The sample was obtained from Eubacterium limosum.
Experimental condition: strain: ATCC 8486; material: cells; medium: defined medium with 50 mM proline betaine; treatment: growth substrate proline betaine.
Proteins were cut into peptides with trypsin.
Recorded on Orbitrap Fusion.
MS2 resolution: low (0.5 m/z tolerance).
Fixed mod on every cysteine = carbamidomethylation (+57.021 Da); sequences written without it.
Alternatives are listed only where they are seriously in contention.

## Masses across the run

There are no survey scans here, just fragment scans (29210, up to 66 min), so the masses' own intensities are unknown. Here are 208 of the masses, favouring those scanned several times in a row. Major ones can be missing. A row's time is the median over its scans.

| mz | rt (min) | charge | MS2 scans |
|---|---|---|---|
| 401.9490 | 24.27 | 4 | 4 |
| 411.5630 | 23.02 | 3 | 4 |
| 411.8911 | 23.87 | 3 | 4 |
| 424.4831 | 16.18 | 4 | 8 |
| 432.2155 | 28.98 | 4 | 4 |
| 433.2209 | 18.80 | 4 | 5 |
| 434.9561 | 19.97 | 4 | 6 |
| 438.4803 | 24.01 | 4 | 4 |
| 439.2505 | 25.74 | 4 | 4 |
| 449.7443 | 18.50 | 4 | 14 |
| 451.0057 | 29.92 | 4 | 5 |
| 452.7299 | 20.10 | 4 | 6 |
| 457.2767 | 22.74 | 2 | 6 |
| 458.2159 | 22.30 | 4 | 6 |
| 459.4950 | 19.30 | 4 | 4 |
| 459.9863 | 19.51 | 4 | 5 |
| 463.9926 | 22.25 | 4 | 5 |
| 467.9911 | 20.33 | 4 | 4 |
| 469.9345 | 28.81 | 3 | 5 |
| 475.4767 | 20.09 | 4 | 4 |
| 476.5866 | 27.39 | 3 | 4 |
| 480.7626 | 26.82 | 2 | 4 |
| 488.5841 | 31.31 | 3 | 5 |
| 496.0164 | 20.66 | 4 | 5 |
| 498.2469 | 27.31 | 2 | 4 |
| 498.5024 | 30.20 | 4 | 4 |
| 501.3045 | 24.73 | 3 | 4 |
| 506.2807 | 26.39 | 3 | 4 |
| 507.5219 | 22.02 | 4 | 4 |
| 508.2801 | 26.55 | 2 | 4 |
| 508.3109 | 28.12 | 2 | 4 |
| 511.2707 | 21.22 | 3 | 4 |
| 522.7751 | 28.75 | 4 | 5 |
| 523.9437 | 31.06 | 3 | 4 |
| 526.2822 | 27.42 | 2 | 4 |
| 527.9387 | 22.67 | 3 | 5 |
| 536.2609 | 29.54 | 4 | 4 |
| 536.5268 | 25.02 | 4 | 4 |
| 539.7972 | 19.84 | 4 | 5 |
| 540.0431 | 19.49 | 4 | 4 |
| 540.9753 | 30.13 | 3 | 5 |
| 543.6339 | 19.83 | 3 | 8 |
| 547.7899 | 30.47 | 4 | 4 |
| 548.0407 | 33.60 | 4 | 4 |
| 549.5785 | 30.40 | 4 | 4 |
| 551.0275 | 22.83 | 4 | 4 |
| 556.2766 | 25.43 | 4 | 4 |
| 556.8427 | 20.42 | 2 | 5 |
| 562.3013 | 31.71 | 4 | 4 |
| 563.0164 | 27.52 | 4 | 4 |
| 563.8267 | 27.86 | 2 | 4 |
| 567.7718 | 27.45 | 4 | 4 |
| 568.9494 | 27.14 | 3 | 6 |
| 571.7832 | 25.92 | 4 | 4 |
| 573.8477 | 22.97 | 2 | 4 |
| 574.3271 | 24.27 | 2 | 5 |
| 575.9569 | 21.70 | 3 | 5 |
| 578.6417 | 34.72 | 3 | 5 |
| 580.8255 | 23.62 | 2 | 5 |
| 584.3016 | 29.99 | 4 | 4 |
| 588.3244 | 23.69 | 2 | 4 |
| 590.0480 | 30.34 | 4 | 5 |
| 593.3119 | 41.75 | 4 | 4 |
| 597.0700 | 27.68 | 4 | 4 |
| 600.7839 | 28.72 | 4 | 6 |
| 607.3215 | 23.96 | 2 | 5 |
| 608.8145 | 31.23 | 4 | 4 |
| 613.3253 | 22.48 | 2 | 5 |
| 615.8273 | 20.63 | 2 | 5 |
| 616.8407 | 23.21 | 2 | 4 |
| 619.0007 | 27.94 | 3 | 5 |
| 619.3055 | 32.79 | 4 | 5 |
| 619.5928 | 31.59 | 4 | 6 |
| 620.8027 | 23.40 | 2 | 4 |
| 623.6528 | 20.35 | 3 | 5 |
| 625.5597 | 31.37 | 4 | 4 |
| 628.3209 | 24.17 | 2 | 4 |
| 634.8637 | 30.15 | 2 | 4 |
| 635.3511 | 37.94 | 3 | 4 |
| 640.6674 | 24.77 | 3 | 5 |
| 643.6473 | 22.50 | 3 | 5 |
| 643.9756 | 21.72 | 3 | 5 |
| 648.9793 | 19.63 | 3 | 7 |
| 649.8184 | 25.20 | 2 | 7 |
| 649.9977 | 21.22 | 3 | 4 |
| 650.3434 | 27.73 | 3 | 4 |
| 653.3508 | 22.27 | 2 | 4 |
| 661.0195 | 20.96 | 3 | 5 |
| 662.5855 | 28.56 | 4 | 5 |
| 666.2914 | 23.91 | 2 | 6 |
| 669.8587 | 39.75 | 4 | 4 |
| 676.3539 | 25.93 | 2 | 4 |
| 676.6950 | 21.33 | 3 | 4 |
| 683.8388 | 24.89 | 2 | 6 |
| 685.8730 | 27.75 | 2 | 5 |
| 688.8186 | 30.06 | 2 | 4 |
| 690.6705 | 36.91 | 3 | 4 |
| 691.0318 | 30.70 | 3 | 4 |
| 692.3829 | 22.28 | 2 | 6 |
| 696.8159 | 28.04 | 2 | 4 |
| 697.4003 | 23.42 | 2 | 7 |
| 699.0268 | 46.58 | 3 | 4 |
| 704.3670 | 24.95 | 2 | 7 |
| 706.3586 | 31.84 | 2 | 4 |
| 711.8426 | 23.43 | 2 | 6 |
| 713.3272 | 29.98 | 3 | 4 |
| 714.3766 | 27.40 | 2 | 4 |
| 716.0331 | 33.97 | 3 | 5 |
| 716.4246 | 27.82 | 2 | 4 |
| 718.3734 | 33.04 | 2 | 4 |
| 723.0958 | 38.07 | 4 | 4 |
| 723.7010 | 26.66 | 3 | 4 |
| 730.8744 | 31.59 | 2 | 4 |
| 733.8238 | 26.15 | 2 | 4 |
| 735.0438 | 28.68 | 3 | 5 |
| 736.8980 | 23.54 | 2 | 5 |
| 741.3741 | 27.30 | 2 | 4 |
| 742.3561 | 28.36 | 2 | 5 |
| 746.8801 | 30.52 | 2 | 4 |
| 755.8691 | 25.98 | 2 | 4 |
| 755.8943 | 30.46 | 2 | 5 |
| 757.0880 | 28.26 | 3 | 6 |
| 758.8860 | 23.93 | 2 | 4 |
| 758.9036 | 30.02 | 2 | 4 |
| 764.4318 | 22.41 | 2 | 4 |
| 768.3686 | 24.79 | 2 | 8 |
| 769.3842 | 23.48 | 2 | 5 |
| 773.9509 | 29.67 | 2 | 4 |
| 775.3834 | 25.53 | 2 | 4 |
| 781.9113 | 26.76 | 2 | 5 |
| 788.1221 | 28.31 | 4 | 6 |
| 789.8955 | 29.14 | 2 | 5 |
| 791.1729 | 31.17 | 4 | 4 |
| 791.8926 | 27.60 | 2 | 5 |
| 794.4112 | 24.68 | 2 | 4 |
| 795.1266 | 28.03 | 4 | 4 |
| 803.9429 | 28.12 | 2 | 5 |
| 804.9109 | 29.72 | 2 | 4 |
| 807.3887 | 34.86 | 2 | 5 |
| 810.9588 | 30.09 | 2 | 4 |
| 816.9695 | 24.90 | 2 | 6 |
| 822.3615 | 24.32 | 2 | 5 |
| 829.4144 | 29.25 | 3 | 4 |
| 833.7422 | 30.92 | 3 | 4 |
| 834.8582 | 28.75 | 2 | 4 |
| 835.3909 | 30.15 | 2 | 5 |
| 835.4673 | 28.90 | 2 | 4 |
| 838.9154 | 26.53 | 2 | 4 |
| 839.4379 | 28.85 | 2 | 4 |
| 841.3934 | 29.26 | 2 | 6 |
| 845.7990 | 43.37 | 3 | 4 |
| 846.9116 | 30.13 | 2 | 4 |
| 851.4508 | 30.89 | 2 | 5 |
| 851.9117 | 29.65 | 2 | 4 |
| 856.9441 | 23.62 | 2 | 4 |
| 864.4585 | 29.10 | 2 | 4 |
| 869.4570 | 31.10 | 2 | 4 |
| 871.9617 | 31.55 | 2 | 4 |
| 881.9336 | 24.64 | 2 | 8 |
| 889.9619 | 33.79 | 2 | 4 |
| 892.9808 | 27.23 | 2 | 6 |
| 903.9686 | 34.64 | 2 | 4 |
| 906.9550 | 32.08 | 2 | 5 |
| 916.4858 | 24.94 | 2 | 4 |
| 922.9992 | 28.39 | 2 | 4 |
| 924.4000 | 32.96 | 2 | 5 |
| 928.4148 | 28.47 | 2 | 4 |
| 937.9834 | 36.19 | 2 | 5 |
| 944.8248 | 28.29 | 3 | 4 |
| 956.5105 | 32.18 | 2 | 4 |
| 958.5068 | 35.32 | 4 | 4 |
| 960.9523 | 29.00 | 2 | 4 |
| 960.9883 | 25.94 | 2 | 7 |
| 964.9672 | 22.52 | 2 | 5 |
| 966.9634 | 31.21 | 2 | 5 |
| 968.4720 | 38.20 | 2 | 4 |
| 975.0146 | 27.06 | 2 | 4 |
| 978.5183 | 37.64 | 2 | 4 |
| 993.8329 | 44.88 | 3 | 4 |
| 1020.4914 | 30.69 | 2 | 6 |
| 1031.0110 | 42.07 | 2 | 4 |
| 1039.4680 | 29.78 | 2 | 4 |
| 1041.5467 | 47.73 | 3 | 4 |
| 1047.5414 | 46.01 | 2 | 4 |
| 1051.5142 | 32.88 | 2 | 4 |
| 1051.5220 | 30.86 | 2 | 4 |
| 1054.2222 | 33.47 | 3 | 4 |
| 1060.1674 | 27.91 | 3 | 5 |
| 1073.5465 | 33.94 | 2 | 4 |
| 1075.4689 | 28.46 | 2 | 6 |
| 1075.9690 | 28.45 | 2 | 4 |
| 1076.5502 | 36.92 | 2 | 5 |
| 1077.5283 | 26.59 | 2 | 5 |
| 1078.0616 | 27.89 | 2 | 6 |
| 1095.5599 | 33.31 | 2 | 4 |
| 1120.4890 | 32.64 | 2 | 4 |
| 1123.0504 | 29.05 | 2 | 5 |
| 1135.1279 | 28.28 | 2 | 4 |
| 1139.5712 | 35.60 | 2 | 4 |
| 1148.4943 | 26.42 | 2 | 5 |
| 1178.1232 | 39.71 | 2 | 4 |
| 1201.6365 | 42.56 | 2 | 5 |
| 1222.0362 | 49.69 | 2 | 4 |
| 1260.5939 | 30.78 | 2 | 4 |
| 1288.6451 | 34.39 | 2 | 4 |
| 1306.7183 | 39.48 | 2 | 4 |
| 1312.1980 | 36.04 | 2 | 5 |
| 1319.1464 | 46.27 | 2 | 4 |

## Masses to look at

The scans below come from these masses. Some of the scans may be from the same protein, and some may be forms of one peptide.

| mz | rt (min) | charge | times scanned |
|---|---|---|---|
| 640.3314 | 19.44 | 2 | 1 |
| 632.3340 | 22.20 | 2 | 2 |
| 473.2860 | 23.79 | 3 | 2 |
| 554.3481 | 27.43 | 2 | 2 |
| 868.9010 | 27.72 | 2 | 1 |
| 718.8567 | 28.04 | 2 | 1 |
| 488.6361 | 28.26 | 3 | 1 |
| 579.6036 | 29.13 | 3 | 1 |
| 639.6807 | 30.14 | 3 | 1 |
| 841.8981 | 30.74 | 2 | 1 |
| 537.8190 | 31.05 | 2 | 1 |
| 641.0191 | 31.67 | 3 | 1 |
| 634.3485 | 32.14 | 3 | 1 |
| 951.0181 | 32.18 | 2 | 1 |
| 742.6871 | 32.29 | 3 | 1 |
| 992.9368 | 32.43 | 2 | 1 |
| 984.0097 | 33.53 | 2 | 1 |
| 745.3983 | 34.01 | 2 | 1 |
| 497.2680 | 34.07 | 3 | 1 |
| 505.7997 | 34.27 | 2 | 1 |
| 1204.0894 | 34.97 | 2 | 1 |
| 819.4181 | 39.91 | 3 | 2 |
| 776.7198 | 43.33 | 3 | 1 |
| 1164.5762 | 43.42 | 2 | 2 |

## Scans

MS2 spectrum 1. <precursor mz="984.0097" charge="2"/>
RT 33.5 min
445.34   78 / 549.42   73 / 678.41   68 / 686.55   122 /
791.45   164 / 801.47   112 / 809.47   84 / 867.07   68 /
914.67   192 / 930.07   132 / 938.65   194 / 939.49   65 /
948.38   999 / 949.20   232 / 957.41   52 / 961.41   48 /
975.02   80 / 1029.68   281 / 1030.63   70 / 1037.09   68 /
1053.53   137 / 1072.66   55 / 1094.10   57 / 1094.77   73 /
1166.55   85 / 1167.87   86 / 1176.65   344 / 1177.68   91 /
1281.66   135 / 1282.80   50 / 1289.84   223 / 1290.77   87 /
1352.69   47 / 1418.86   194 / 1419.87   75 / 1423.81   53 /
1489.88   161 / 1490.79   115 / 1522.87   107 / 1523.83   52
Peak labels:
445.34: y4
686.55: y7 +AAV
801.47: y8 +D
914.67: y9 +L
1029.68: y10 +D
1176.65: y11 +F
1289.84: y12 +L
1418.86: y13 +E
1489.88: y14 +A
809.47: y15²⁺ +K
867.07: y16²⁺ +D
549.42: b5
678.41: b6 +E
791.45: b7 +L
938.65: b8 +F
1053.53: b9 +D
1166.55: b10 +L
1281.66: b11 +D
1352.69: b12 +A
1423.81: b13 +A
1522.87: b14 +V
975.02: precursor-H2O²⁺
939.49: b8 iso1
1030.63: y10 iso1
1177.68: y11 iso1
1282.80: b11 iso1
1290.77: y12 iso1
1419.87: y13 iso1
1490.79: y14 iso1
1523.83: b14 iso1
Rank 1: SFDKAELFDLDAAVAQVK
Estimated confidence: 99%
Next best: none in contention
Protein: Large ribosomal subunit protein uL1 (rplA, A0AAC9W2D1)

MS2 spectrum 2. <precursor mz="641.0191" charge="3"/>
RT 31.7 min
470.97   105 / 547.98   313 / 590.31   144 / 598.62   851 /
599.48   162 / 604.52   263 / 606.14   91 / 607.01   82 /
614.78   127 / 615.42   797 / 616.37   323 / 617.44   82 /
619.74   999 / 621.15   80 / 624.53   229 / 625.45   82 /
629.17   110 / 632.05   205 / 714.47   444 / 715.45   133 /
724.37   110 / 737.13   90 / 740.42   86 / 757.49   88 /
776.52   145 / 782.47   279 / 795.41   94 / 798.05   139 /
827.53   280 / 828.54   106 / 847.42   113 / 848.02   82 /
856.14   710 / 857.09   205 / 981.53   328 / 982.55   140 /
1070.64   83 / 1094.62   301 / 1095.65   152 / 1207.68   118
Peak labels:
615.42: y5
714.47: y6 +V
827.53: y7 +I
856.14: y16²⁺
724.37: b7
795.41: b8 +A
981.53: b10 +GE
1094.62: b11 +L
547.98: b11²⁺
1207.68: b12 +I
604.52: b12²⁺
470.97: y8²⁺ or y13³⁺
616.37: y5 iso1
715.45: y6 iso1
828.54: y7 iso1
982.55: b10 iso1
1095.65: b11 iso1
Rank 1: PIGEDIVAGELIVPAYHK
Estimated confidence: 90%
Next best: none in contention
Protein: Molybdopterin molybdenumtransferase (B2M23_10905, A0AAC9W3F5)

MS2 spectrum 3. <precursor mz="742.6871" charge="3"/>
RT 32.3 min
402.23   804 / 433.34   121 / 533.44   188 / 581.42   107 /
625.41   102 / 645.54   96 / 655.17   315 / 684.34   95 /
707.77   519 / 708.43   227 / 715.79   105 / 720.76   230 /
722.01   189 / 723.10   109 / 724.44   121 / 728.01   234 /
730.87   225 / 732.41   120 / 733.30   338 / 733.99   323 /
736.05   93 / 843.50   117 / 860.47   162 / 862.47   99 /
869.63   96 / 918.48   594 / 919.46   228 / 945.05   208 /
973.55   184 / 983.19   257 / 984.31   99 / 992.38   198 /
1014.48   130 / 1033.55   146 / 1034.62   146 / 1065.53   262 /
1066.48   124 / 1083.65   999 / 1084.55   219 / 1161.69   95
Peak labels:
732.41: y6
918.48: y8 +GE
1065.53: y9 +F
533.44: y9²⁺
1014.48: b10
1161.69: b11 +F
581.42: b11²⁺
655.17: b12²⁺ +F
983.19: b18²⁺
843.50: y7-H2O
919.46: y8 iso1
1066.48: y9 iso1
Rank 1: LKEAEEAGADFFGEDEIIDK
Estimated confidence: 90%
Next best: none in contention
Protein: Large ribosomal subunit protein uL1 (rplA, A0AAC9W2D1)

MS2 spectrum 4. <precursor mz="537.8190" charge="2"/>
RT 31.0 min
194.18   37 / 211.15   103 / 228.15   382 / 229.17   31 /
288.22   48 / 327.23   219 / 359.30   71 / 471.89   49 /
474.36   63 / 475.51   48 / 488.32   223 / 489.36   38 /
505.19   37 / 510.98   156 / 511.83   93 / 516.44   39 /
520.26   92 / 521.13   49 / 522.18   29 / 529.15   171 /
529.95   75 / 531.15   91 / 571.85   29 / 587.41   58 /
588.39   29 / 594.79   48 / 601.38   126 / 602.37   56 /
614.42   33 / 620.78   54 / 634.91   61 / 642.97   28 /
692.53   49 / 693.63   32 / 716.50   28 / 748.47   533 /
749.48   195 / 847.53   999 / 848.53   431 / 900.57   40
Peak labels:
288.22: y2 +LR
359.30: y3 +A
488.32: y4 +E
601.38: y5 +L
748.47: y6 +F
847.53: y7 +V
228.15: b2 +VQ
327.23: b3 +V
474.36: b4 +F
587.41: b5 +L
716.50: b6 +E
900.57: b8 +AL
211.15: b2-NH3
529.15: precursor-H2O²⁺
489.36: y4 iso1
588.39: b5 iso1
602.37: y5 iso1
749.48: y6 iso1
848.53: y7 iso1
Rank 1: VQVFLEALR
Estimated confidence: 99%
Next best: none in contention
Protein: Molybdopterin molybdenumtransferase (B2M23_10905, A0AAC9W3F5)

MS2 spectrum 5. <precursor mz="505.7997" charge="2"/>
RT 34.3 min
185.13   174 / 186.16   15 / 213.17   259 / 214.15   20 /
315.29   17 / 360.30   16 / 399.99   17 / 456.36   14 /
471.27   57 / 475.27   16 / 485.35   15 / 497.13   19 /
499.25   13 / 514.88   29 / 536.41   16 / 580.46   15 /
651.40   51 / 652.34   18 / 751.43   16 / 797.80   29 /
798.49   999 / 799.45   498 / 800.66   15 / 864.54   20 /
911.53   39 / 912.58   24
Peak labels:
651.40: y5
798.49: y6 +F
911.53: y7 +L
213.17: b2 +VL
360.30: b3 +F
475.27: b4 +D
751.43: b6 +YL
864.54: b7 +L
185.13: a2
652.34: y5 iso1
799.45: y6 iso1
912.58: y7 iso1
Rank 1: VLFDYLLK
Estimated confidence: 99%
Next best: none in contention
Protein: Molybdopterin molybdenumtransferase (B2M23_10905, A0AAC9W3F5)

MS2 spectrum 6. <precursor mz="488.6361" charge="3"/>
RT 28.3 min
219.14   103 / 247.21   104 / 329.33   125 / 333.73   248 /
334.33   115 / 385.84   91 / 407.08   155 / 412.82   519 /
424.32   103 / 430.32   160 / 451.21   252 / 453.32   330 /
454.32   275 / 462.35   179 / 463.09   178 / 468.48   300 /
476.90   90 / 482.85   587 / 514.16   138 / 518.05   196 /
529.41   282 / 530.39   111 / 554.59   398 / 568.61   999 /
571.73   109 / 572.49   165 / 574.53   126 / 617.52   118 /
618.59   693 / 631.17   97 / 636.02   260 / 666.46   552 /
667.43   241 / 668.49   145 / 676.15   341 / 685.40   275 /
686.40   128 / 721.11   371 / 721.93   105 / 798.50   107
Peak labels:
430.32: y4
529.41: y5 +V
666.46: y6 +H
333.73: y6²⁺
554.59: y10²⁺
618.59: y11²⁺ +K
412.82: y11³⁺
676.15: y12²⁺ +D
685.40: b6
798.50: b7 +I
468.48: b8²⁺ +H
518.05: b9²⁺ +V
574.53: b10²⁺ +I
631.17: b11²⁺ +I
329.33: a3
482.85: precursor-H2O³⁺
530.39: y5 iso1
667.43: y6 iso1
686.40: b6 iso1
Rank 1: LDKTNIIHVIIGK
Estimated confidence: 99%
Next best: none in contention
Protein: Large ribosomal subunit protein uL1 (rplA, A0AAC9W2D1)

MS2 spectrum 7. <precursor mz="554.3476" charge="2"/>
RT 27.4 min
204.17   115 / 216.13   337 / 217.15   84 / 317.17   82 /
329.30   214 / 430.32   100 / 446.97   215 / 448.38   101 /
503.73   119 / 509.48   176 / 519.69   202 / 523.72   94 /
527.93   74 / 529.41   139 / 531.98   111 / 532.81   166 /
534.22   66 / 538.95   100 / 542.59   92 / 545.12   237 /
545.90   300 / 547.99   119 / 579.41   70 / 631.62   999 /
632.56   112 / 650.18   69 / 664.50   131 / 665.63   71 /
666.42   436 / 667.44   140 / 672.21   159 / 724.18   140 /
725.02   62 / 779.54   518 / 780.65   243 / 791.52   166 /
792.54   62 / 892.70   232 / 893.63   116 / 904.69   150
Relative to scan 6, the neutral mass is about 356.21 Da lighter. Shared peaks include that scan's y4, y5 and y6. Shifted by that mass: that scan's b6 to 329.30 (b3 here).
Peak labels:
204.17: y2 +GK
317.17: y3 +I
430.32: y4 +I
529.41: y5 +V
666.42: y6 +H
779.54: y7 +I
892.70: y8 +I
446.97: y8²⁺
216.13: b2 +TN
329.30: b3 +I
579.41: b5 +IH
791.52: b7 +VI
904.69: b8 +I
667.44: y6 iso1
780.65: y7 iso1
792.54: b7 iso1
893.63: y8 iso1
Rank 1: TNIIHVIIGK
Estimated confidence: 99%
Next best: none in contention
Protein: Large ribosomal subunit protein uL1 (rplA, A0AAC9W2D1)

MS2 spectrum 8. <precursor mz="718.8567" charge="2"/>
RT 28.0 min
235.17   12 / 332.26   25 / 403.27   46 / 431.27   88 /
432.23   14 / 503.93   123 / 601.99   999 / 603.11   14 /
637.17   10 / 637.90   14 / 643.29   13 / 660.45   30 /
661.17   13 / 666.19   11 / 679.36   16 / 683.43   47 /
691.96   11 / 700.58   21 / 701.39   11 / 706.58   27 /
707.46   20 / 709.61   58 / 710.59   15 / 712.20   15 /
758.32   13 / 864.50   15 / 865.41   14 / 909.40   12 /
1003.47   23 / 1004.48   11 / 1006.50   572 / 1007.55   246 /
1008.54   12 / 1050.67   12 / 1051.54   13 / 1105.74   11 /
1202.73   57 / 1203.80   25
Peak labels:
679.36: y5
1006.50: y8 +PDD
503.93: y8²⁺
1202.73: y10 +PV
601.99: y10²⁺
332.26: b3 +YAP
431.27: b4 +V
758.32: b7 +PDD
403.27: a4
432.23: b4 iso1
1007.55: y8 iso1
1203.80: y10 iso1
Rank 1: YAPVPDDYEVIR
Estimated confidence: 99%
Next best: none in contention
Protein: Molybdopterin molybdenumtransferase (B2M23_10905, A0AAC9W3F5)

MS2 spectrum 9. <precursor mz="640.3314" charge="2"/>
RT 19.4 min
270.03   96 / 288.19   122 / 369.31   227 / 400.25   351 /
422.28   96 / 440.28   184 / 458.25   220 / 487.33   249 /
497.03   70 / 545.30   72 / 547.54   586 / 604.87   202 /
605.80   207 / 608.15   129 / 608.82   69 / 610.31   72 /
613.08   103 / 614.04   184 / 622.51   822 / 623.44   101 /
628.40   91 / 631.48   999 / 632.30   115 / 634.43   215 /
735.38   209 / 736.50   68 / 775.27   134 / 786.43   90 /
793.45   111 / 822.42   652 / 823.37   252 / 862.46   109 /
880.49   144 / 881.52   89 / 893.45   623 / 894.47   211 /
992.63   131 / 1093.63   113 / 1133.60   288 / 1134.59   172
Peak labels:
400.25: y4
487.33: y5 +S
634.43: y6 +M[Oxidation]
735.38: y7 +T
822.42: y8 +S
893.45: y9 +A
992.63: y10 +V
497.03: y10²⁺
1093.63: y11 +T
547.54: y11²⁺
288.19: b3 +SVT
458.25: b5 +VA
545.30: b6 +S
793.45: b8 +TM[Oxidation]
880.49: b9 +S
1133.60: b12 +PGV
369.31: b4-H2O
440.28: b5-H2O
628.40: b7-H2O
862.46: b9-H2O
631.48: precursor-H2O²⁺
736.50: y7 iso1
823.37: y8 iso1
881.52: b9 iso1
894.47: y9 iso1
1134.59: b12 iso1
Rank 1: SVTVASTM[Oxidation]SPGVK
Estimated confidence: 99%
Next best: none in contention
Protein: Large ribosomal subunit protein uL1 (rplA, A0AAC9W2D1)

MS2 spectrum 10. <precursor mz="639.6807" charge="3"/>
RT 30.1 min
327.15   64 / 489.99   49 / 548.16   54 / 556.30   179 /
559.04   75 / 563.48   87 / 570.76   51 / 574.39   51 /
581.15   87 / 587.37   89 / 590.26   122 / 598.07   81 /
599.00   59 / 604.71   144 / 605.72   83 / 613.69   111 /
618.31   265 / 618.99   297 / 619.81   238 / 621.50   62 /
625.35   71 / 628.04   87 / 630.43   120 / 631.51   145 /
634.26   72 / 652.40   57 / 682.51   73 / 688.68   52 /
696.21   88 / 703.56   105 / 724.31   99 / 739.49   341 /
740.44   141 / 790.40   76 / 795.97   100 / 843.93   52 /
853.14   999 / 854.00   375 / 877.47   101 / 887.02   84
Peak labels:
625.35: y5
682.51: y6 +G
548.16: y11²⁺
652.40: y13²⁺ +AH
696.21: y14²⁺ +S
795.97: y16²⁺ +LS
853.14: y17²⁺ +N
327.15: b3 +LVN
590.26: b12²⁺
618.31: b13²⁺ +G
703.56: b15²⁺ +GI
843.93: y17-H2O²⁺
739.49: y7 or y15²⁺
Rank 1: LVNLSSAHVGSLGGIM[Oxidation]AFK
Estimated confidence: 99%
Next best: none in contention
Protein: Molybdopterin molybdenumtransferase (B2M23_10905, A0AAC9W3F5)

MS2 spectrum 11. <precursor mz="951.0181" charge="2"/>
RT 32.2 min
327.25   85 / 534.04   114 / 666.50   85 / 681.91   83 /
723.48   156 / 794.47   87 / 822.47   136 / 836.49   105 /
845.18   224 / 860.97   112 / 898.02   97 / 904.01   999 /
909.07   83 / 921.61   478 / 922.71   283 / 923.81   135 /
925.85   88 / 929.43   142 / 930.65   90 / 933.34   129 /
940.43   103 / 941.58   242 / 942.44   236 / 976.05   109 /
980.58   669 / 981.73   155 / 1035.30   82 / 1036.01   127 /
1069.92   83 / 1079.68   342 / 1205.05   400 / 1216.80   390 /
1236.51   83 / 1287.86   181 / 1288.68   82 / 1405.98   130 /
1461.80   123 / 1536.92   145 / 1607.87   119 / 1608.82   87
Against scan 10, this peptide measures about 16.00 Da lighter. Shared peaks include that scan's b3. Shifted by that mass, divided by the ion's charge: scan 10's y6 to 666.50, y17²⁺ to 845.18.
Peak labels:
666.50: y6
723.48: y7 +G
836.49: y8 +L
980.58: y10 +GS
1079.68: y11 +V
1216.80: y12 +H
1287.86: y13 +A
1461.80: y15 +SS
845.18: y17²⁺ +NL
327.25: b3 +LVN
822.47: b8
921.61: b9 +V
1405.98: b15
1536.92: b16 +M
1607.87: b17 +A
794.47: a8
922.71: b9 iso1
981.73: y10 iso1
1288.68: y13 iso1
1608.82: b17 iso1
Rank 1: LVNLSSAHVGSLGGIMAFK
Estimated confidence: 99%
Next best: none in contention
Protein: Molybdopterin molybdenumtransferase (B2M23_10905, A0AAC9W3F5)

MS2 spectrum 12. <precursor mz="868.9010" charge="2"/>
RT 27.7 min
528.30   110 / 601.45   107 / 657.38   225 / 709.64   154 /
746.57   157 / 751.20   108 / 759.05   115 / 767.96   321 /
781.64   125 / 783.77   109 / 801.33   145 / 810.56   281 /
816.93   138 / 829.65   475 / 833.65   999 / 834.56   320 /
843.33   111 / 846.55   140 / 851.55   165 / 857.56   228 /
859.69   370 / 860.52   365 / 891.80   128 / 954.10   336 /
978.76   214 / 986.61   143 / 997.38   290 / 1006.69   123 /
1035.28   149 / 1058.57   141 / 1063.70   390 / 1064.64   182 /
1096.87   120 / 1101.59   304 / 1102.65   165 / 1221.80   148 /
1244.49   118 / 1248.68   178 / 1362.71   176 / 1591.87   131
Peak labels:
528.30: y4
657.38: y5 +E
857.56: y7 +SI
986.61: y8 +E
1101.59: y9 +D
1248.68: y10 +F
1362.71: y11 +N
767.96: y13²⁺ +TA
759.05: y13-H2O²⁺
859.69: precursor-H2O²⁺
1102.65: y9 iso1
Rank 1: MATANFDESIEMHIK
Estimated confidence: 99%
Next best: none in contention
Protein: Large ribosomal subunit protein uL1 (rplA, A0AAC9W2D1)

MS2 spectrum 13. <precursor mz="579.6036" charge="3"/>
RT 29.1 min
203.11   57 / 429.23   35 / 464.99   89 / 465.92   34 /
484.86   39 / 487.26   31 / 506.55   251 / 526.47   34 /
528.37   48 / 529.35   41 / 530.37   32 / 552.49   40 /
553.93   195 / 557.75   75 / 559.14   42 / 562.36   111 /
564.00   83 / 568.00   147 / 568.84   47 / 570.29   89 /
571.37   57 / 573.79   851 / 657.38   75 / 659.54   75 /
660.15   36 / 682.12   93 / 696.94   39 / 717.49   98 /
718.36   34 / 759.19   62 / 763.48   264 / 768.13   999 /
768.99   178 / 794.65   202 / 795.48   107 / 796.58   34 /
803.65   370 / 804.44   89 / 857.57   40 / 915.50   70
The same neutral mass as scan 12, in a different charge state. Recurring here: scan 12's y4, y5, y7 and y13²⁺.
Peak labels:
528.37: y4
657.38: y5 +E
857.57: y7 +SI
429.23: y7²⁺
682.12: y11²⁺
717.49: y12²⁺ +A
768.13: y13²⁺ +T
803.65: y14²⁺ +A
203.11: b2 +MA
794.65: y14-H2O²⁺
573.79: precursor-H2O³⁺
Rank 1: MATANFDESIEMHIK
Estimated confidence: 99%
Next best: none in contention
Protein: Large ribosomal subunit protein uL1 (rplA, A0AAC9W2D1)

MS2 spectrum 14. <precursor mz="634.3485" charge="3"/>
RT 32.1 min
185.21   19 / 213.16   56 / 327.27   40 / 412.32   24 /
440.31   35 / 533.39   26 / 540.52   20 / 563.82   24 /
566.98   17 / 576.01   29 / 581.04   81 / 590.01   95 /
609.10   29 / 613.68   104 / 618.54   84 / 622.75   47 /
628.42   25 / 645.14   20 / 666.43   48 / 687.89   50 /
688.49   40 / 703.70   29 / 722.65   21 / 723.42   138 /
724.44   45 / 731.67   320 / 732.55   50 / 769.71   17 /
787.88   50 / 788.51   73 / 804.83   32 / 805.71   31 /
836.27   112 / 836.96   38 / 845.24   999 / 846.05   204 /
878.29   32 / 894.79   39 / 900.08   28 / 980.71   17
Same neutral mass as scan 11, in a different charge state and at about the same time. Shared peaks include that scan's b3, y6, y7 and y17²⁺.
Peak labels:
666.43: y6
723.42: y7 +G
540.52: y11²⁺
609.10: y12²⁺ +H
687.89: y14²⁺ +SA
731.67: y15²⁺ +S
787.88: y16²⁺ +L
845.24: y17²⁺ +N
894.79: y18²⁺ +V
213.16: b2 +LV
327.27: b3 +N
440.31: b4 +L
533.39: b11²⁺
590.01: b12²⁺ +L
618.54: b13²⁺ +G
581.04: b12-H2O²⁺
185.21: a2
724.44: y7 iso1
Rank 1: LVNLSSAHVGSLGGIMAFK
Estimated confidence: 99%
Next best: none in contention
Protein: Molybdopterin molybdenumtransferase (B2M23_10905, A0AAC9W3F5)

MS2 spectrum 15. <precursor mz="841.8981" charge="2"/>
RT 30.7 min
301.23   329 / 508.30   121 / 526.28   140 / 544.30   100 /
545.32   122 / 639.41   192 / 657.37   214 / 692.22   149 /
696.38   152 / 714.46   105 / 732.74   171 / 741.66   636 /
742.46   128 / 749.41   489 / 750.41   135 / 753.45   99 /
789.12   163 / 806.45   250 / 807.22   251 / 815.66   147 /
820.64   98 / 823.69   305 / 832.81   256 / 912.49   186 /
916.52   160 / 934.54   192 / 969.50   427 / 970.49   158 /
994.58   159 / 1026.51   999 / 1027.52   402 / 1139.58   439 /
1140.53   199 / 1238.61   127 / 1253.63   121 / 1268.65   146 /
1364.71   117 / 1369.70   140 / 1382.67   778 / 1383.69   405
Peak labels:
301.23: y3 +PGK
545.32: y5 +DE
749.41: y7 +GF
912.49: y8 +Y
969.50: y9 +G
1026.51: y10 +G
1139.58: y11 +L
1268.65: y12 +E
1369.70: y13 +T
544.30: b5
657.37: b6 +L
714.46: b7 +G
934.54: b9 +GY
1253.63: b12 +GFD
1382.67: b13 +E
526.28: b5-H2O
639.41: b6-H2O
696.38: b7-H2O
753.45: b8-H2O
916.52: b9-H2O
1364.71: b13-H2O
832.81: precursor-H2O²⁺
750.41: y7 iso1
970.49: y9 iso1
1027.52: y10 iso1
1140.53: y11 iso1
1383.69: b13 iso1
Rank 1: EALTELGGYGFDEPGK
Estimated confidence: 99%
Next best: none in contention
Protein: Molybdopterin molybdenumtransferase (B2M23_10905, A0AAC9W3F5)

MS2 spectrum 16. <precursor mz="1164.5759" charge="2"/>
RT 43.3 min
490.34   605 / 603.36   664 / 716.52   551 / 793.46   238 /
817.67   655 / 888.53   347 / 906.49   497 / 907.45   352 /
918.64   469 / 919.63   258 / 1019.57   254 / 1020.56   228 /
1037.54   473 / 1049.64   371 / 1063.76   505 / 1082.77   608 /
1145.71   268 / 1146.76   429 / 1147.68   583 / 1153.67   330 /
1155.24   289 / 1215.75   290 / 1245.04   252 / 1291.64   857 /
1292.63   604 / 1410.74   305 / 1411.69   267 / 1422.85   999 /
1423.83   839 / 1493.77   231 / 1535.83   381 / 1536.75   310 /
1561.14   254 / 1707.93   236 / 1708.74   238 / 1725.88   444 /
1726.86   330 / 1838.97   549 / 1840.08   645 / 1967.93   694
Peak labels:
490.34: y4
603.36: y5 +L
716.52: y6 +L
817.67: y7 +T
918.64: y8 +T
1049.64: y9 +M
1291.64: y11 +QN
1422.85: y12 +M
1535.83: y13 +L
793.46: b7
906.49: b8 +L
1037.54: b9 +M
1410.74: b12 +QNM
1725.88: b15 +TTL
1838.97: b16 +L
1967.93: b17 +E
1145.71: y10-H2O
888.53: b8-H2O
1019.57: b9-H2O
1493.77: b13-H2O
1707.93: b15-H2O
907.45: b8 iso1
919.63: y8 iso1
1292.63: y11 iso1
1411.69: b12 iso1
1423.83: y12 iso1
1536.75: y13 iso1
1708.74: b15-H2O iso1
1726.86: b15 iso1
1840.08: b16 iso1
Rank 1: ASFTEEQLMQNMTTLLETIK
Estimated confidence: 99%
Next best: none in contention
Protein: Large ribosomal subunit protein uL1 (rplA, A0AAC9W2D1)

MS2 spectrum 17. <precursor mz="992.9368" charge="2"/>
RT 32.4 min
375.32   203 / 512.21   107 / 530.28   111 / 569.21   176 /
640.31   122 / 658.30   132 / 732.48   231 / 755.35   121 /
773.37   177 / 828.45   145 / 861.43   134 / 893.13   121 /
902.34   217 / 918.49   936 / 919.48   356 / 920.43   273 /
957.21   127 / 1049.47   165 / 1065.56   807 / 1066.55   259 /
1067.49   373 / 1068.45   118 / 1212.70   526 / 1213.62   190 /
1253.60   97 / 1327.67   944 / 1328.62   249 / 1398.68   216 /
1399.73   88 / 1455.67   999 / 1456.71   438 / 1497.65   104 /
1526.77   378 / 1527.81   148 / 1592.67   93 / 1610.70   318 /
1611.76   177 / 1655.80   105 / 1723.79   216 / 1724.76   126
Against scan 3, this peptide measures about 241.18 Da lighter. The peaks in common include scan 3's y6, y8 and y9. Moved by the same mass: that scan's b10 to 773.37 (b8 here).
Peak labels:
375.32: y3 +IDK
732.48: y6 +DEI
861.43: y7 +E
918.49: y8 +G
1065.56: y9 +F
1212.70: y10 +F
1327.67: y11 +D
1398.68: y12 +A
1455.67: y13 +G
1526.77: y14 +A
1655.80: y15 +E
828.45: y15²⁺
893.13: y16²⁺ +E
530.28: b5
658.30: b7 +GA
773.37: b8 +D
1067.49: b10 +FF
1253.60: b12 +GE
1497.65: b14 +DE
1610.70: b15 +I
1723.79: b16 +I
512.21: b5-H2O
569.21: b6-H2O
640.31: b7-H2O
755.35: b8-H2O
902.34: b9-H2O
1049.47: b10-H2O
1592.67: b15-H2O
919.48: y8 iso1
1066.55: y9 iso1
1068.45: b10 iso1
1213.62: y10 iso1
1328.62: y11 iso1
1399.73: y12 iso1
1456.71: y13 iso1
1527.81: y14 iso1
1611.76: b15 iso1
1724.76: b16 iso1
Rank 1: EAEEAGADFFGEDEIIDK
Estimated confidence: 99%
Next best: none in contention
Protein: Large ribosomal subunit protein uL1 (rplA, A0AAC9W2D1)

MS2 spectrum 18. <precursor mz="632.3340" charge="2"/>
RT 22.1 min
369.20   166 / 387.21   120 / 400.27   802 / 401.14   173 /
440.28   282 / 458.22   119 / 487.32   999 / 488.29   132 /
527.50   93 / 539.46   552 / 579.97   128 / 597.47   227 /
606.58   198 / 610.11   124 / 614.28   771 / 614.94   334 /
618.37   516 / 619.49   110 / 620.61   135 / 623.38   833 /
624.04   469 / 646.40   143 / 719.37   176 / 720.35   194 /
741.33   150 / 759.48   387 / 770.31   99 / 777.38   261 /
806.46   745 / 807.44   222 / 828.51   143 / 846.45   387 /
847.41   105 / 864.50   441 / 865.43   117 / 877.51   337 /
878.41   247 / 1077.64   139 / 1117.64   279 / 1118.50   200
Compared with scan 9, this peptide measures about 15.99 Da lighter. The peaks in common include scan 9's b5, y4 and y5. Shifted by that mass: that scan's b8 to 777.38, b9 to 864.50, b12 to 1117.64, y6 to 618.37, y7 to 719.37.
Peak labels:
400.27: y4
487.32: y5 +S
618.37: y6 +M
719.37: y7 +T
806.46: y8 +S
877.51: y9 +A
1077.64: y11 +TV
539.46: y11²⁺
387.21: b4
458.22: b5 +A
646.40: b7 +ST
777.38: b8 +M
864.50: b9 +S
1117.64: b12 +PGV
579.97: y12-H2O²⁺
369.20: b4-H2O
440.28: b5-H2O
846.45: b9-H2O
623.38: precursor-H2O²⁺
401.14: y4 iso1
488.29: y5 iso1
619.49: y6 iso1
807.44: y8 iso1
847.41: b9-H2O iso1
865.43: b9 iso1
1118.50: b12 iso1
Rank 1: SVTVASTMSPGVK
Estimated confidence: 99%
Next best: none in contention
Protein: Large ribosomal subunit protein uL1 (rplA, A0AAC9W2D1)

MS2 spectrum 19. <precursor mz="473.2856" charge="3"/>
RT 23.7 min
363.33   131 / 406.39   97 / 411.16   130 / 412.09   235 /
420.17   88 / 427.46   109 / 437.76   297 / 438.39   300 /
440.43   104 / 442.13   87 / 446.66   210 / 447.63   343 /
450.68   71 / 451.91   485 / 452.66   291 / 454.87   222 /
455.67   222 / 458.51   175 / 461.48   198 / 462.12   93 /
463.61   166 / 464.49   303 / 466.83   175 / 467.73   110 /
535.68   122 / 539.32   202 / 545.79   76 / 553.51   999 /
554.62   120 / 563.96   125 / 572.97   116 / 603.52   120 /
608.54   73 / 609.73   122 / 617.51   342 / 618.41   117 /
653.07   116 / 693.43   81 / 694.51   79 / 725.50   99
Peak labels:
411.16: y3 +HVR
539.32: y4 +Q
725.50: y5 +W
553.51: y9²⁺
617.51: y10²⁺ +K
653.07: y11²⁺ +A
693.43: b7
440.43: b8²⁺ +W
572.97: b10²⁺ +QH
608.54: y10-H2O²⁺
Rank 1: IAKPVALWQHVR
Estimated confidence: 99%
Next best: none in contention
Protein: Molybdopterin molybdenumtransferase (B2M23_10905, A0AAC9W3F5)

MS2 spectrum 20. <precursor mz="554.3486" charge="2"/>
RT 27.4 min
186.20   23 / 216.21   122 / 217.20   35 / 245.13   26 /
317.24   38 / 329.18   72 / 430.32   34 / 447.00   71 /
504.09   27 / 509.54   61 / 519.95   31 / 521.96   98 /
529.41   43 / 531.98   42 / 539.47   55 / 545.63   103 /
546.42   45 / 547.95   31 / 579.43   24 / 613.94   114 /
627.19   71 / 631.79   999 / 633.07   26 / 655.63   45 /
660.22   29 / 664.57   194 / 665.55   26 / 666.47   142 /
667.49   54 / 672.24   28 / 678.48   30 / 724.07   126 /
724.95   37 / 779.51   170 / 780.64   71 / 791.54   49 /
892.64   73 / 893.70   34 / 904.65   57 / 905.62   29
Same precursor as scan 7 and at about the same time. Shared peaks include that scan's b8, y3, y4, y5, y6, y7, y8 and y8²⁺.
Peak labels:
317.24: y3 +IGK
430.32: y4 +I
529.41: y5 +V
666.47: y6 +H
779.51: y7 +I
892.64: y8 +I
447.00: y8²⁺
216.21: b2 +TN
329.18: b3 +I
579.43: b5 +IH
678.48: b6 +V
791.54: b7 +I
904.65: b8 +I
186.20: y2-H2O
545.63: precursor-H2O²⁺
667.49: y6 iso1
780.64: y7 iso1
893.70: y8 iso1
905.62: b8 iso1
Rank 1: TNIIHVIIGK
Estimated confidence: 99%
Next best: none in contention
Protein: Large ribosomal subunit protein uL1 (rplA, A0AAC9W2D1)

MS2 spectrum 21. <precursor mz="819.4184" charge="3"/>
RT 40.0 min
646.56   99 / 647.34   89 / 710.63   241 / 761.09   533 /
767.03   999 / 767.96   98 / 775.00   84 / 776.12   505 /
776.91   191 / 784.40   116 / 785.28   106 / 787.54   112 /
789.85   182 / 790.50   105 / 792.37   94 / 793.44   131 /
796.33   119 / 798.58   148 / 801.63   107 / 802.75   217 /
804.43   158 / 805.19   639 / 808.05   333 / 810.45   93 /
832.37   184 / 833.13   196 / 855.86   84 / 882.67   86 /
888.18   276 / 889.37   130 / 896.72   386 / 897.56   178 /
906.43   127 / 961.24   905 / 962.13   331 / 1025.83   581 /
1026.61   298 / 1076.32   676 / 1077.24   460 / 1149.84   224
Peak labels:
646.56: y11²⁺
710.63: y12²⁺ +Q
776.12: y13²⁺ +M
832.37: y14²⁺ +L
896.72: y15²⁺ +Q
961.24: y16²⁺ +E
1025.83: y17²⁺ +E
1076.32: y18²⁺ +T
1149.84: y19²⁺ +F
793.44: b7
906.43: b8 +L
767.03: y19³⁺ or y13-H2O²⁺
Rank 1: ASFTEEQLMQNMTTLLETIKK
Estimated confidence: 90%
Next best: none in contention
Protein: Large ribosomal subunit protein uL1 (rplA, A0AAC9W2D1)

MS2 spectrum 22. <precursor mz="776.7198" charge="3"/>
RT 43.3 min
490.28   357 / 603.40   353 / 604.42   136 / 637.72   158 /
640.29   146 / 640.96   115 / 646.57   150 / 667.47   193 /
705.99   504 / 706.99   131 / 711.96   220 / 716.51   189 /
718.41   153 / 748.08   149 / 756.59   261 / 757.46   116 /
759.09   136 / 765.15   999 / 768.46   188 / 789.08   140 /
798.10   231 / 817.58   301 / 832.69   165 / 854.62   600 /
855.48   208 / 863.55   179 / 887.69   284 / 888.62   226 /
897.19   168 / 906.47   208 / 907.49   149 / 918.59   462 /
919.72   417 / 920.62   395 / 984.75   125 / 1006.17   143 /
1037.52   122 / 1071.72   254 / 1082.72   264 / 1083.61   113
Same neutral mass as scan 16, at another charge and at about the same time. The peaks in common include scan 16's b8, b9, y4, y5, y6, y7 and y8.
Peak labels:
490.28: y4
603.40: y5 +L
716.51: y6 +L
817.58: y7 +T
918.59: y8 +T
646.57: y11²⁺ +QNM
711.96: y12²⁺ +M
768.46: y13²⁺ +L
832.69: y14²⁺ +Q
897.19: y15²⁺ +E
906.47: b8
1037.52: b9 +M
640.29: b11²⁺ +QN
705.99: b12²⁺ +M
756.59: b13²⁺ +T
863.55: b15²⁺ +TL
984.75: b17²⁺ +LE
798.10: b14-H2O²⁺
854.62: b15-H2O²⁺
1082.72: b19-H2O²⁺
604.42: y5 iso1
907.49: b8 iso1
Rank 1: ASFTEEQLMQNMTTLLETIK
Estimated confidence: 99%
Next best: none in contention
Protein: Large ribosomal subunit protein uL1 (rplA, A0AAC9W2D1)

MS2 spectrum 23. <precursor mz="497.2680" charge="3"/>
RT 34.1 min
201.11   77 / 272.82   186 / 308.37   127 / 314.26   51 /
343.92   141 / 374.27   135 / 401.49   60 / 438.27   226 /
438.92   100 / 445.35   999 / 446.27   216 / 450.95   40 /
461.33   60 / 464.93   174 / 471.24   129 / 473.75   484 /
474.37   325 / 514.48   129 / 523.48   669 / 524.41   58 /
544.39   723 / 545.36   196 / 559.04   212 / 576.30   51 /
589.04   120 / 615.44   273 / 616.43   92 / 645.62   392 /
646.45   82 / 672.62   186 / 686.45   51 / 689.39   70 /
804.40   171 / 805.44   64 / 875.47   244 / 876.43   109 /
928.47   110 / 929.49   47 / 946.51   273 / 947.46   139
Compared with scan 1, the neutral mass is about 477.22 Da lighter. Recurring here: scan 1's y4 and y7. Shifted by that mass: that scan's b6 to 201.11 (b2 here), b7 to 314.26 (b3 here), b8 to 461.33 (b4 here), b9 to 576.30 (b5 here), b10 to 689.39 (b6 here).
Peak labels:
374.27: y3 +QVK
445.35: y4 +A
544.39: y5 +V
272.82: y5²⁺
615.44: y6 +A
308.37: y6²⁺
686.45: y7 +A
343.92: y7²⁺
401.49: y8²⁺ +D
589.04: y11²⁺ +FDL
645.62: y12²⁺ +L
201.11: b2 +AE
314.26: b3 +L
461.33: b4 +F
576.30: b5 +D
689.39: b6 +L
804.40: b7 +D
875.47: b8 +A
438.27: b8²⁺
946.51: b9 +A
473.75: b9²⁺
523.48: b10²⁺ +V
559.04: b11²⁺ +A
672.62: b13²⁺ +QV
928.47: b9-H2O
464.93: b9-H2O²⁺
514.48: b10-H2O²⁺
446.27: y4 iso1
545.36: y5 iso1
616.43: y6 iso1
805.44: b7 iso1
876.43: b8 iso1
929.49: b9-H2O iso1
947.46: b9 iso1
Rank 1: AELFDLDAAVAQVK
Estimated confidence: 99%
Next best: none in contention
Protein: Large ribosomal subunit protein uL1 (rplA, A0AAC9W2D1)

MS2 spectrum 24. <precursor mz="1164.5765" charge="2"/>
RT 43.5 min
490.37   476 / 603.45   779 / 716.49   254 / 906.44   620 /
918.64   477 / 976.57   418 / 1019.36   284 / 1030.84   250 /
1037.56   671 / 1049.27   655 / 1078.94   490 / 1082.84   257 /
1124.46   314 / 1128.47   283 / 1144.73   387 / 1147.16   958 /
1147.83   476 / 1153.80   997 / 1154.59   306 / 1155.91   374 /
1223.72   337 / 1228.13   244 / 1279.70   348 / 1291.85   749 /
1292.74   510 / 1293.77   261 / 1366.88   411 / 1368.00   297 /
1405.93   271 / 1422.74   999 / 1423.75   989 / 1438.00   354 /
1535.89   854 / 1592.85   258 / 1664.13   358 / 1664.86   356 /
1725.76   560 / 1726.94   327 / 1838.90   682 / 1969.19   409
Same neutral mass as scan 22, at another charge and at about the same time. The peaks in common include scan 22's b8, b9, y4, y5, y6 and y8.
Peak labels:
490.37: y4
603.45: y5 +L
716.49: y6 +L
918.64: y8 +TT
1291.85: y11 +QNM
1422.74: y12 +M
1535.89: y13 +L
1664.13: y14 +Q
906.44: b8
1037.56: b9 +M
1279.70: b11 +QN
1725.76: b15
1838.90: b16 +L
1019.36: b9-H2O
1155.91: precursor-H2O²⁺
1292.74: y11 iso1
1423.75: y12 iso1
1726.94: b15 iso1
Rank 1: ASFTEEQLMQNMTTLLETIK
Estimated confidence: 90%
Next best: none in contention
Protein: Large ribosomal subunit protein uL1 (rplA, A0AAC9W2D1)

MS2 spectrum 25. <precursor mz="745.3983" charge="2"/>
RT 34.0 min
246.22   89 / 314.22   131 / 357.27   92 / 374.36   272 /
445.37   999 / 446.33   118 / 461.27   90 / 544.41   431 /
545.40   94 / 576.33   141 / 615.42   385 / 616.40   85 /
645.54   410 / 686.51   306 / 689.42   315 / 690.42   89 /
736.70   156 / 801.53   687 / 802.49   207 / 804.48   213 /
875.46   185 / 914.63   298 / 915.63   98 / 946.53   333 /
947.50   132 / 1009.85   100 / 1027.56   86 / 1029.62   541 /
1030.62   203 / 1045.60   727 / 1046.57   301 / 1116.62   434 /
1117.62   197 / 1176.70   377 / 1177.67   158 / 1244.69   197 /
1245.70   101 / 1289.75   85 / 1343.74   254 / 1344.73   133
The same neutral mass as scan 23, in a different charge state and at about the same time. Shared peaks include that scan's b8, b9, y3, y4, y5, y6, y7 and y12²⁺.
Peak labels:
246.22: y2 +VK
374.36: y3 +Q
445.37: y4 +A
544.41: y5 +V
615.42: y6 +A
686.51: y7 +A
801.53: y8 +D
914.63: y9 +L
1029.62: y10 +D
1176.70: y11 +F
1289.75: y12 +L
645.54: y12²⁺
314.22: b3 +AEL
461.27: b4 +F
576.33: b5 +D
689.42: b6 +L
804.48: b7 +D
875.46: b8 +A
946.53: b9 +A
1045.60: b10 +V
1116.62: b11 +A
1244.69: b12 +Q
1343.74: b13 +V
357.27: y3-NH3
1027.56: b10-H2O
736.70: precursor-H2O²⁺
446.33: y4 iso1
545.40: y5 iso1
616.40: y6 iso1
690.42: b6 iso1
802.49: y8 iso1
915.63: y9 iso1
947.50: b9 iso1
1030.62: y10 iso1
1046.57: b10 iso1
1117.62: b11 iso1
1177.67: y11 iso1
1245.70: b12 iso1
1344.73: b13 iso1
Rank 1: AELFDLDAAVAQVK
Estimated confidence: 99%
Next best: none in contention
Protein: Large ribosomal subunit protein uL1 (rplA, A0AAC9W2D1)

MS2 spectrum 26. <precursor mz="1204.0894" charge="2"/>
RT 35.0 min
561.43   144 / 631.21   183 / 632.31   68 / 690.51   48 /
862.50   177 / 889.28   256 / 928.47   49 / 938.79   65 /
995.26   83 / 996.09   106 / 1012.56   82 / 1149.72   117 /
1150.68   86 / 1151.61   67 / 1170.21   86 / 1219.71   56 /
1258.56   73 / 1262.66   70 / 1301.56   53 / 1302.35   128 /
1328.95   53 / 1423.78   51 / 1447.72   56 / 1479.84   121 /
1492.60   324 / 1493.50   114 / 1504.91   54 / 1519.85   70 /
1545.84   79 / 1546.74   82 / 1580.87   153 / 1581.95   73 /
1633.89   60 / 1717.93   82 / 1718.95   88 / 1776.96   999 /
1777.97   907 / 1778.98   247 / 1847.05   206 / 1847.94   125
Peak labels:
561.43: y5
690.51: y6 +E
862.50: y8 +TA
1149.72: y11 +GMV
1262.66: y12 +L
1479.84: y14 +GC
1580.87: y15 +T
1776.96: y17 +PV
889.28: y17²⁺
938.79: y18²⁺ +V
928.47: b9
1258.56: b12 +GCL
1545.84: b15 +GMV
1717.93: b17 +TA
1847.05: b18 +E
995.26: y19-H2O²⁺
1150.68: y11 iso1
1546.74: b15 iso1
1581.95: y15 iso1
1718.95: b17 iso1
1777.97: y17 iso1
1847.94: b18 iso1
Rank 1: AAEEMVPVTGCLGMVTAEPVFAK
Estimated confidence: 90%
Next best: none in contention
Protein: Molybdopterin molybdenumtransferase (B2M23_10905, A0AAC9W3F5)

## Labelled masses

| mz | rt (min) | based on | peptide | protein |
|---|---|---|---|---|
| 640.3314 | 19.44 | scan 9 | SVTVASTM[Oxidation]SPGVK | rplA |
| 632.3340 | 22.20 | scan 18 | SVTVASTMSPGVK | rplA |
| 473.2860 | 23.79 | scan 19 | IAKPVALWQHVR | Molybdopterin molybdenumtransferase (A0AAC9W3F5) |
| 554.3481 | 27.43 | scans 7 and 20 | TNIIHVIIGK | rplA |
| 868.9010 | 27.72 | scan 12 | MATANFDESIEMHIK | rplA |
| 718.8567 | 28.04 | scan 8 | YAPVPDDYEVIR | Molybdopterin molybdenumtransferase (A0AAC9W3F5) |
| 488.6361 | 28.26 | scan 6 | LDKTNIIHVIIGK | rplA |
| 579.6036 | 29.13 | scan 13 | MATANFDESIEMHIK | rplA |
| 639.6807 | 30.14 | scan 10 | LVNLSSAHVGSLGGIM[Oxidation]AFK | Molybdopterin molybdenumtransferase (A0AAC9W3F5) |
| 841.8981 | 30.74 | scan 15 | EALTELGGYGFDEPGK | Molybdopterin molybdenumtransferase (A0AAC9W3F5) |
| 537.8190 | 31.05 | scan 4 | VQVFLEALR | Molybdopterin molybdenumtransferase (A0AAC9W3F5) |
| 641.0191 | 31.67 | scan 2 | PIGEDIVAGELIVPAYHK | Molybdopterin molybdenumtransferase (A0AAC9W3F5) |
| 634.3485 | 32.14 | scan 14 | LVNLSSAHVGSLGGIMAFK | Molybdopterin molybdenumtransferase (A0AAC9W3F5) |
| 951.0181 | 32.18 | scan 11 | LVNLSSAHVGSLGGIMAFK | Molybdopterin molybdenumtransferase (A0AAC9W3F5) |
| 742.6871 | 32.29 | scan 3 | LKEAEEAGADFFGEDEIIDK | rplA |
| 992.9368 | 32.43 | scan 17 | EAEEAGADFFGEDEIIDK | rplA |
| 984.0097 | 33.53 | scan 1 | SFDKAELFDLDAAVAQVK | rplA |
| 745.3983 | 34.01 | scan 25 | AELFDLDAAVAQVK | rplA |
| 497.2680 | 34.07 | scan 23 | AELFDLDAAVAQVK | rplA |
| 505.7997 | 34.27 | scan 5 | VLFDYLLK | Molybdopterin molybdenumtransferase (A0AAC9W3F5) |
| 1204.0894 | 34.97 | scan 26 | AAEEMVPVTGCLGMVTAEPVFAK | Molybdopterin molybdenumtransferase (A0AAC9W3F5) |
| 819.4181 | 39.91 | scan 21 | ASFTEEQLMQNMTTLLETIKK | rplA |
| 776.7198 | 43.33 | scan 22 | ASFTEEQLMQNMTTLLETIK | rplA |
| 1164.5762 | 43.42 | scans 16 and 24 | ASFTEEQLMQNMTTLLETIK | rplA |

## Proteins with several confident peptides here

- Scans 1, 3, 6, 7, 9, 12, 13, 16, 17, 18, 20, 21, 22, 23, 24 and 25: 10 peptides of Large ribosomal subunit protein uL1 (rplA, A0AAC9W2D1). These scans cover residues 13-30, 32-46, 83-102, 165-198 and 211-223 of its 229 residues.
- Scans 2, 4, 5, 8, 10, 11, 14, 15, 19 and 26: 8 peptides of Molybdopterin molybdenumtransferase (B2M23_10905, A0AAC9W3F5). These scans cover residues 37-59, 129-158, 226-237, 437-455, 534-541, 611-619 and 625-640 of its 644 residues.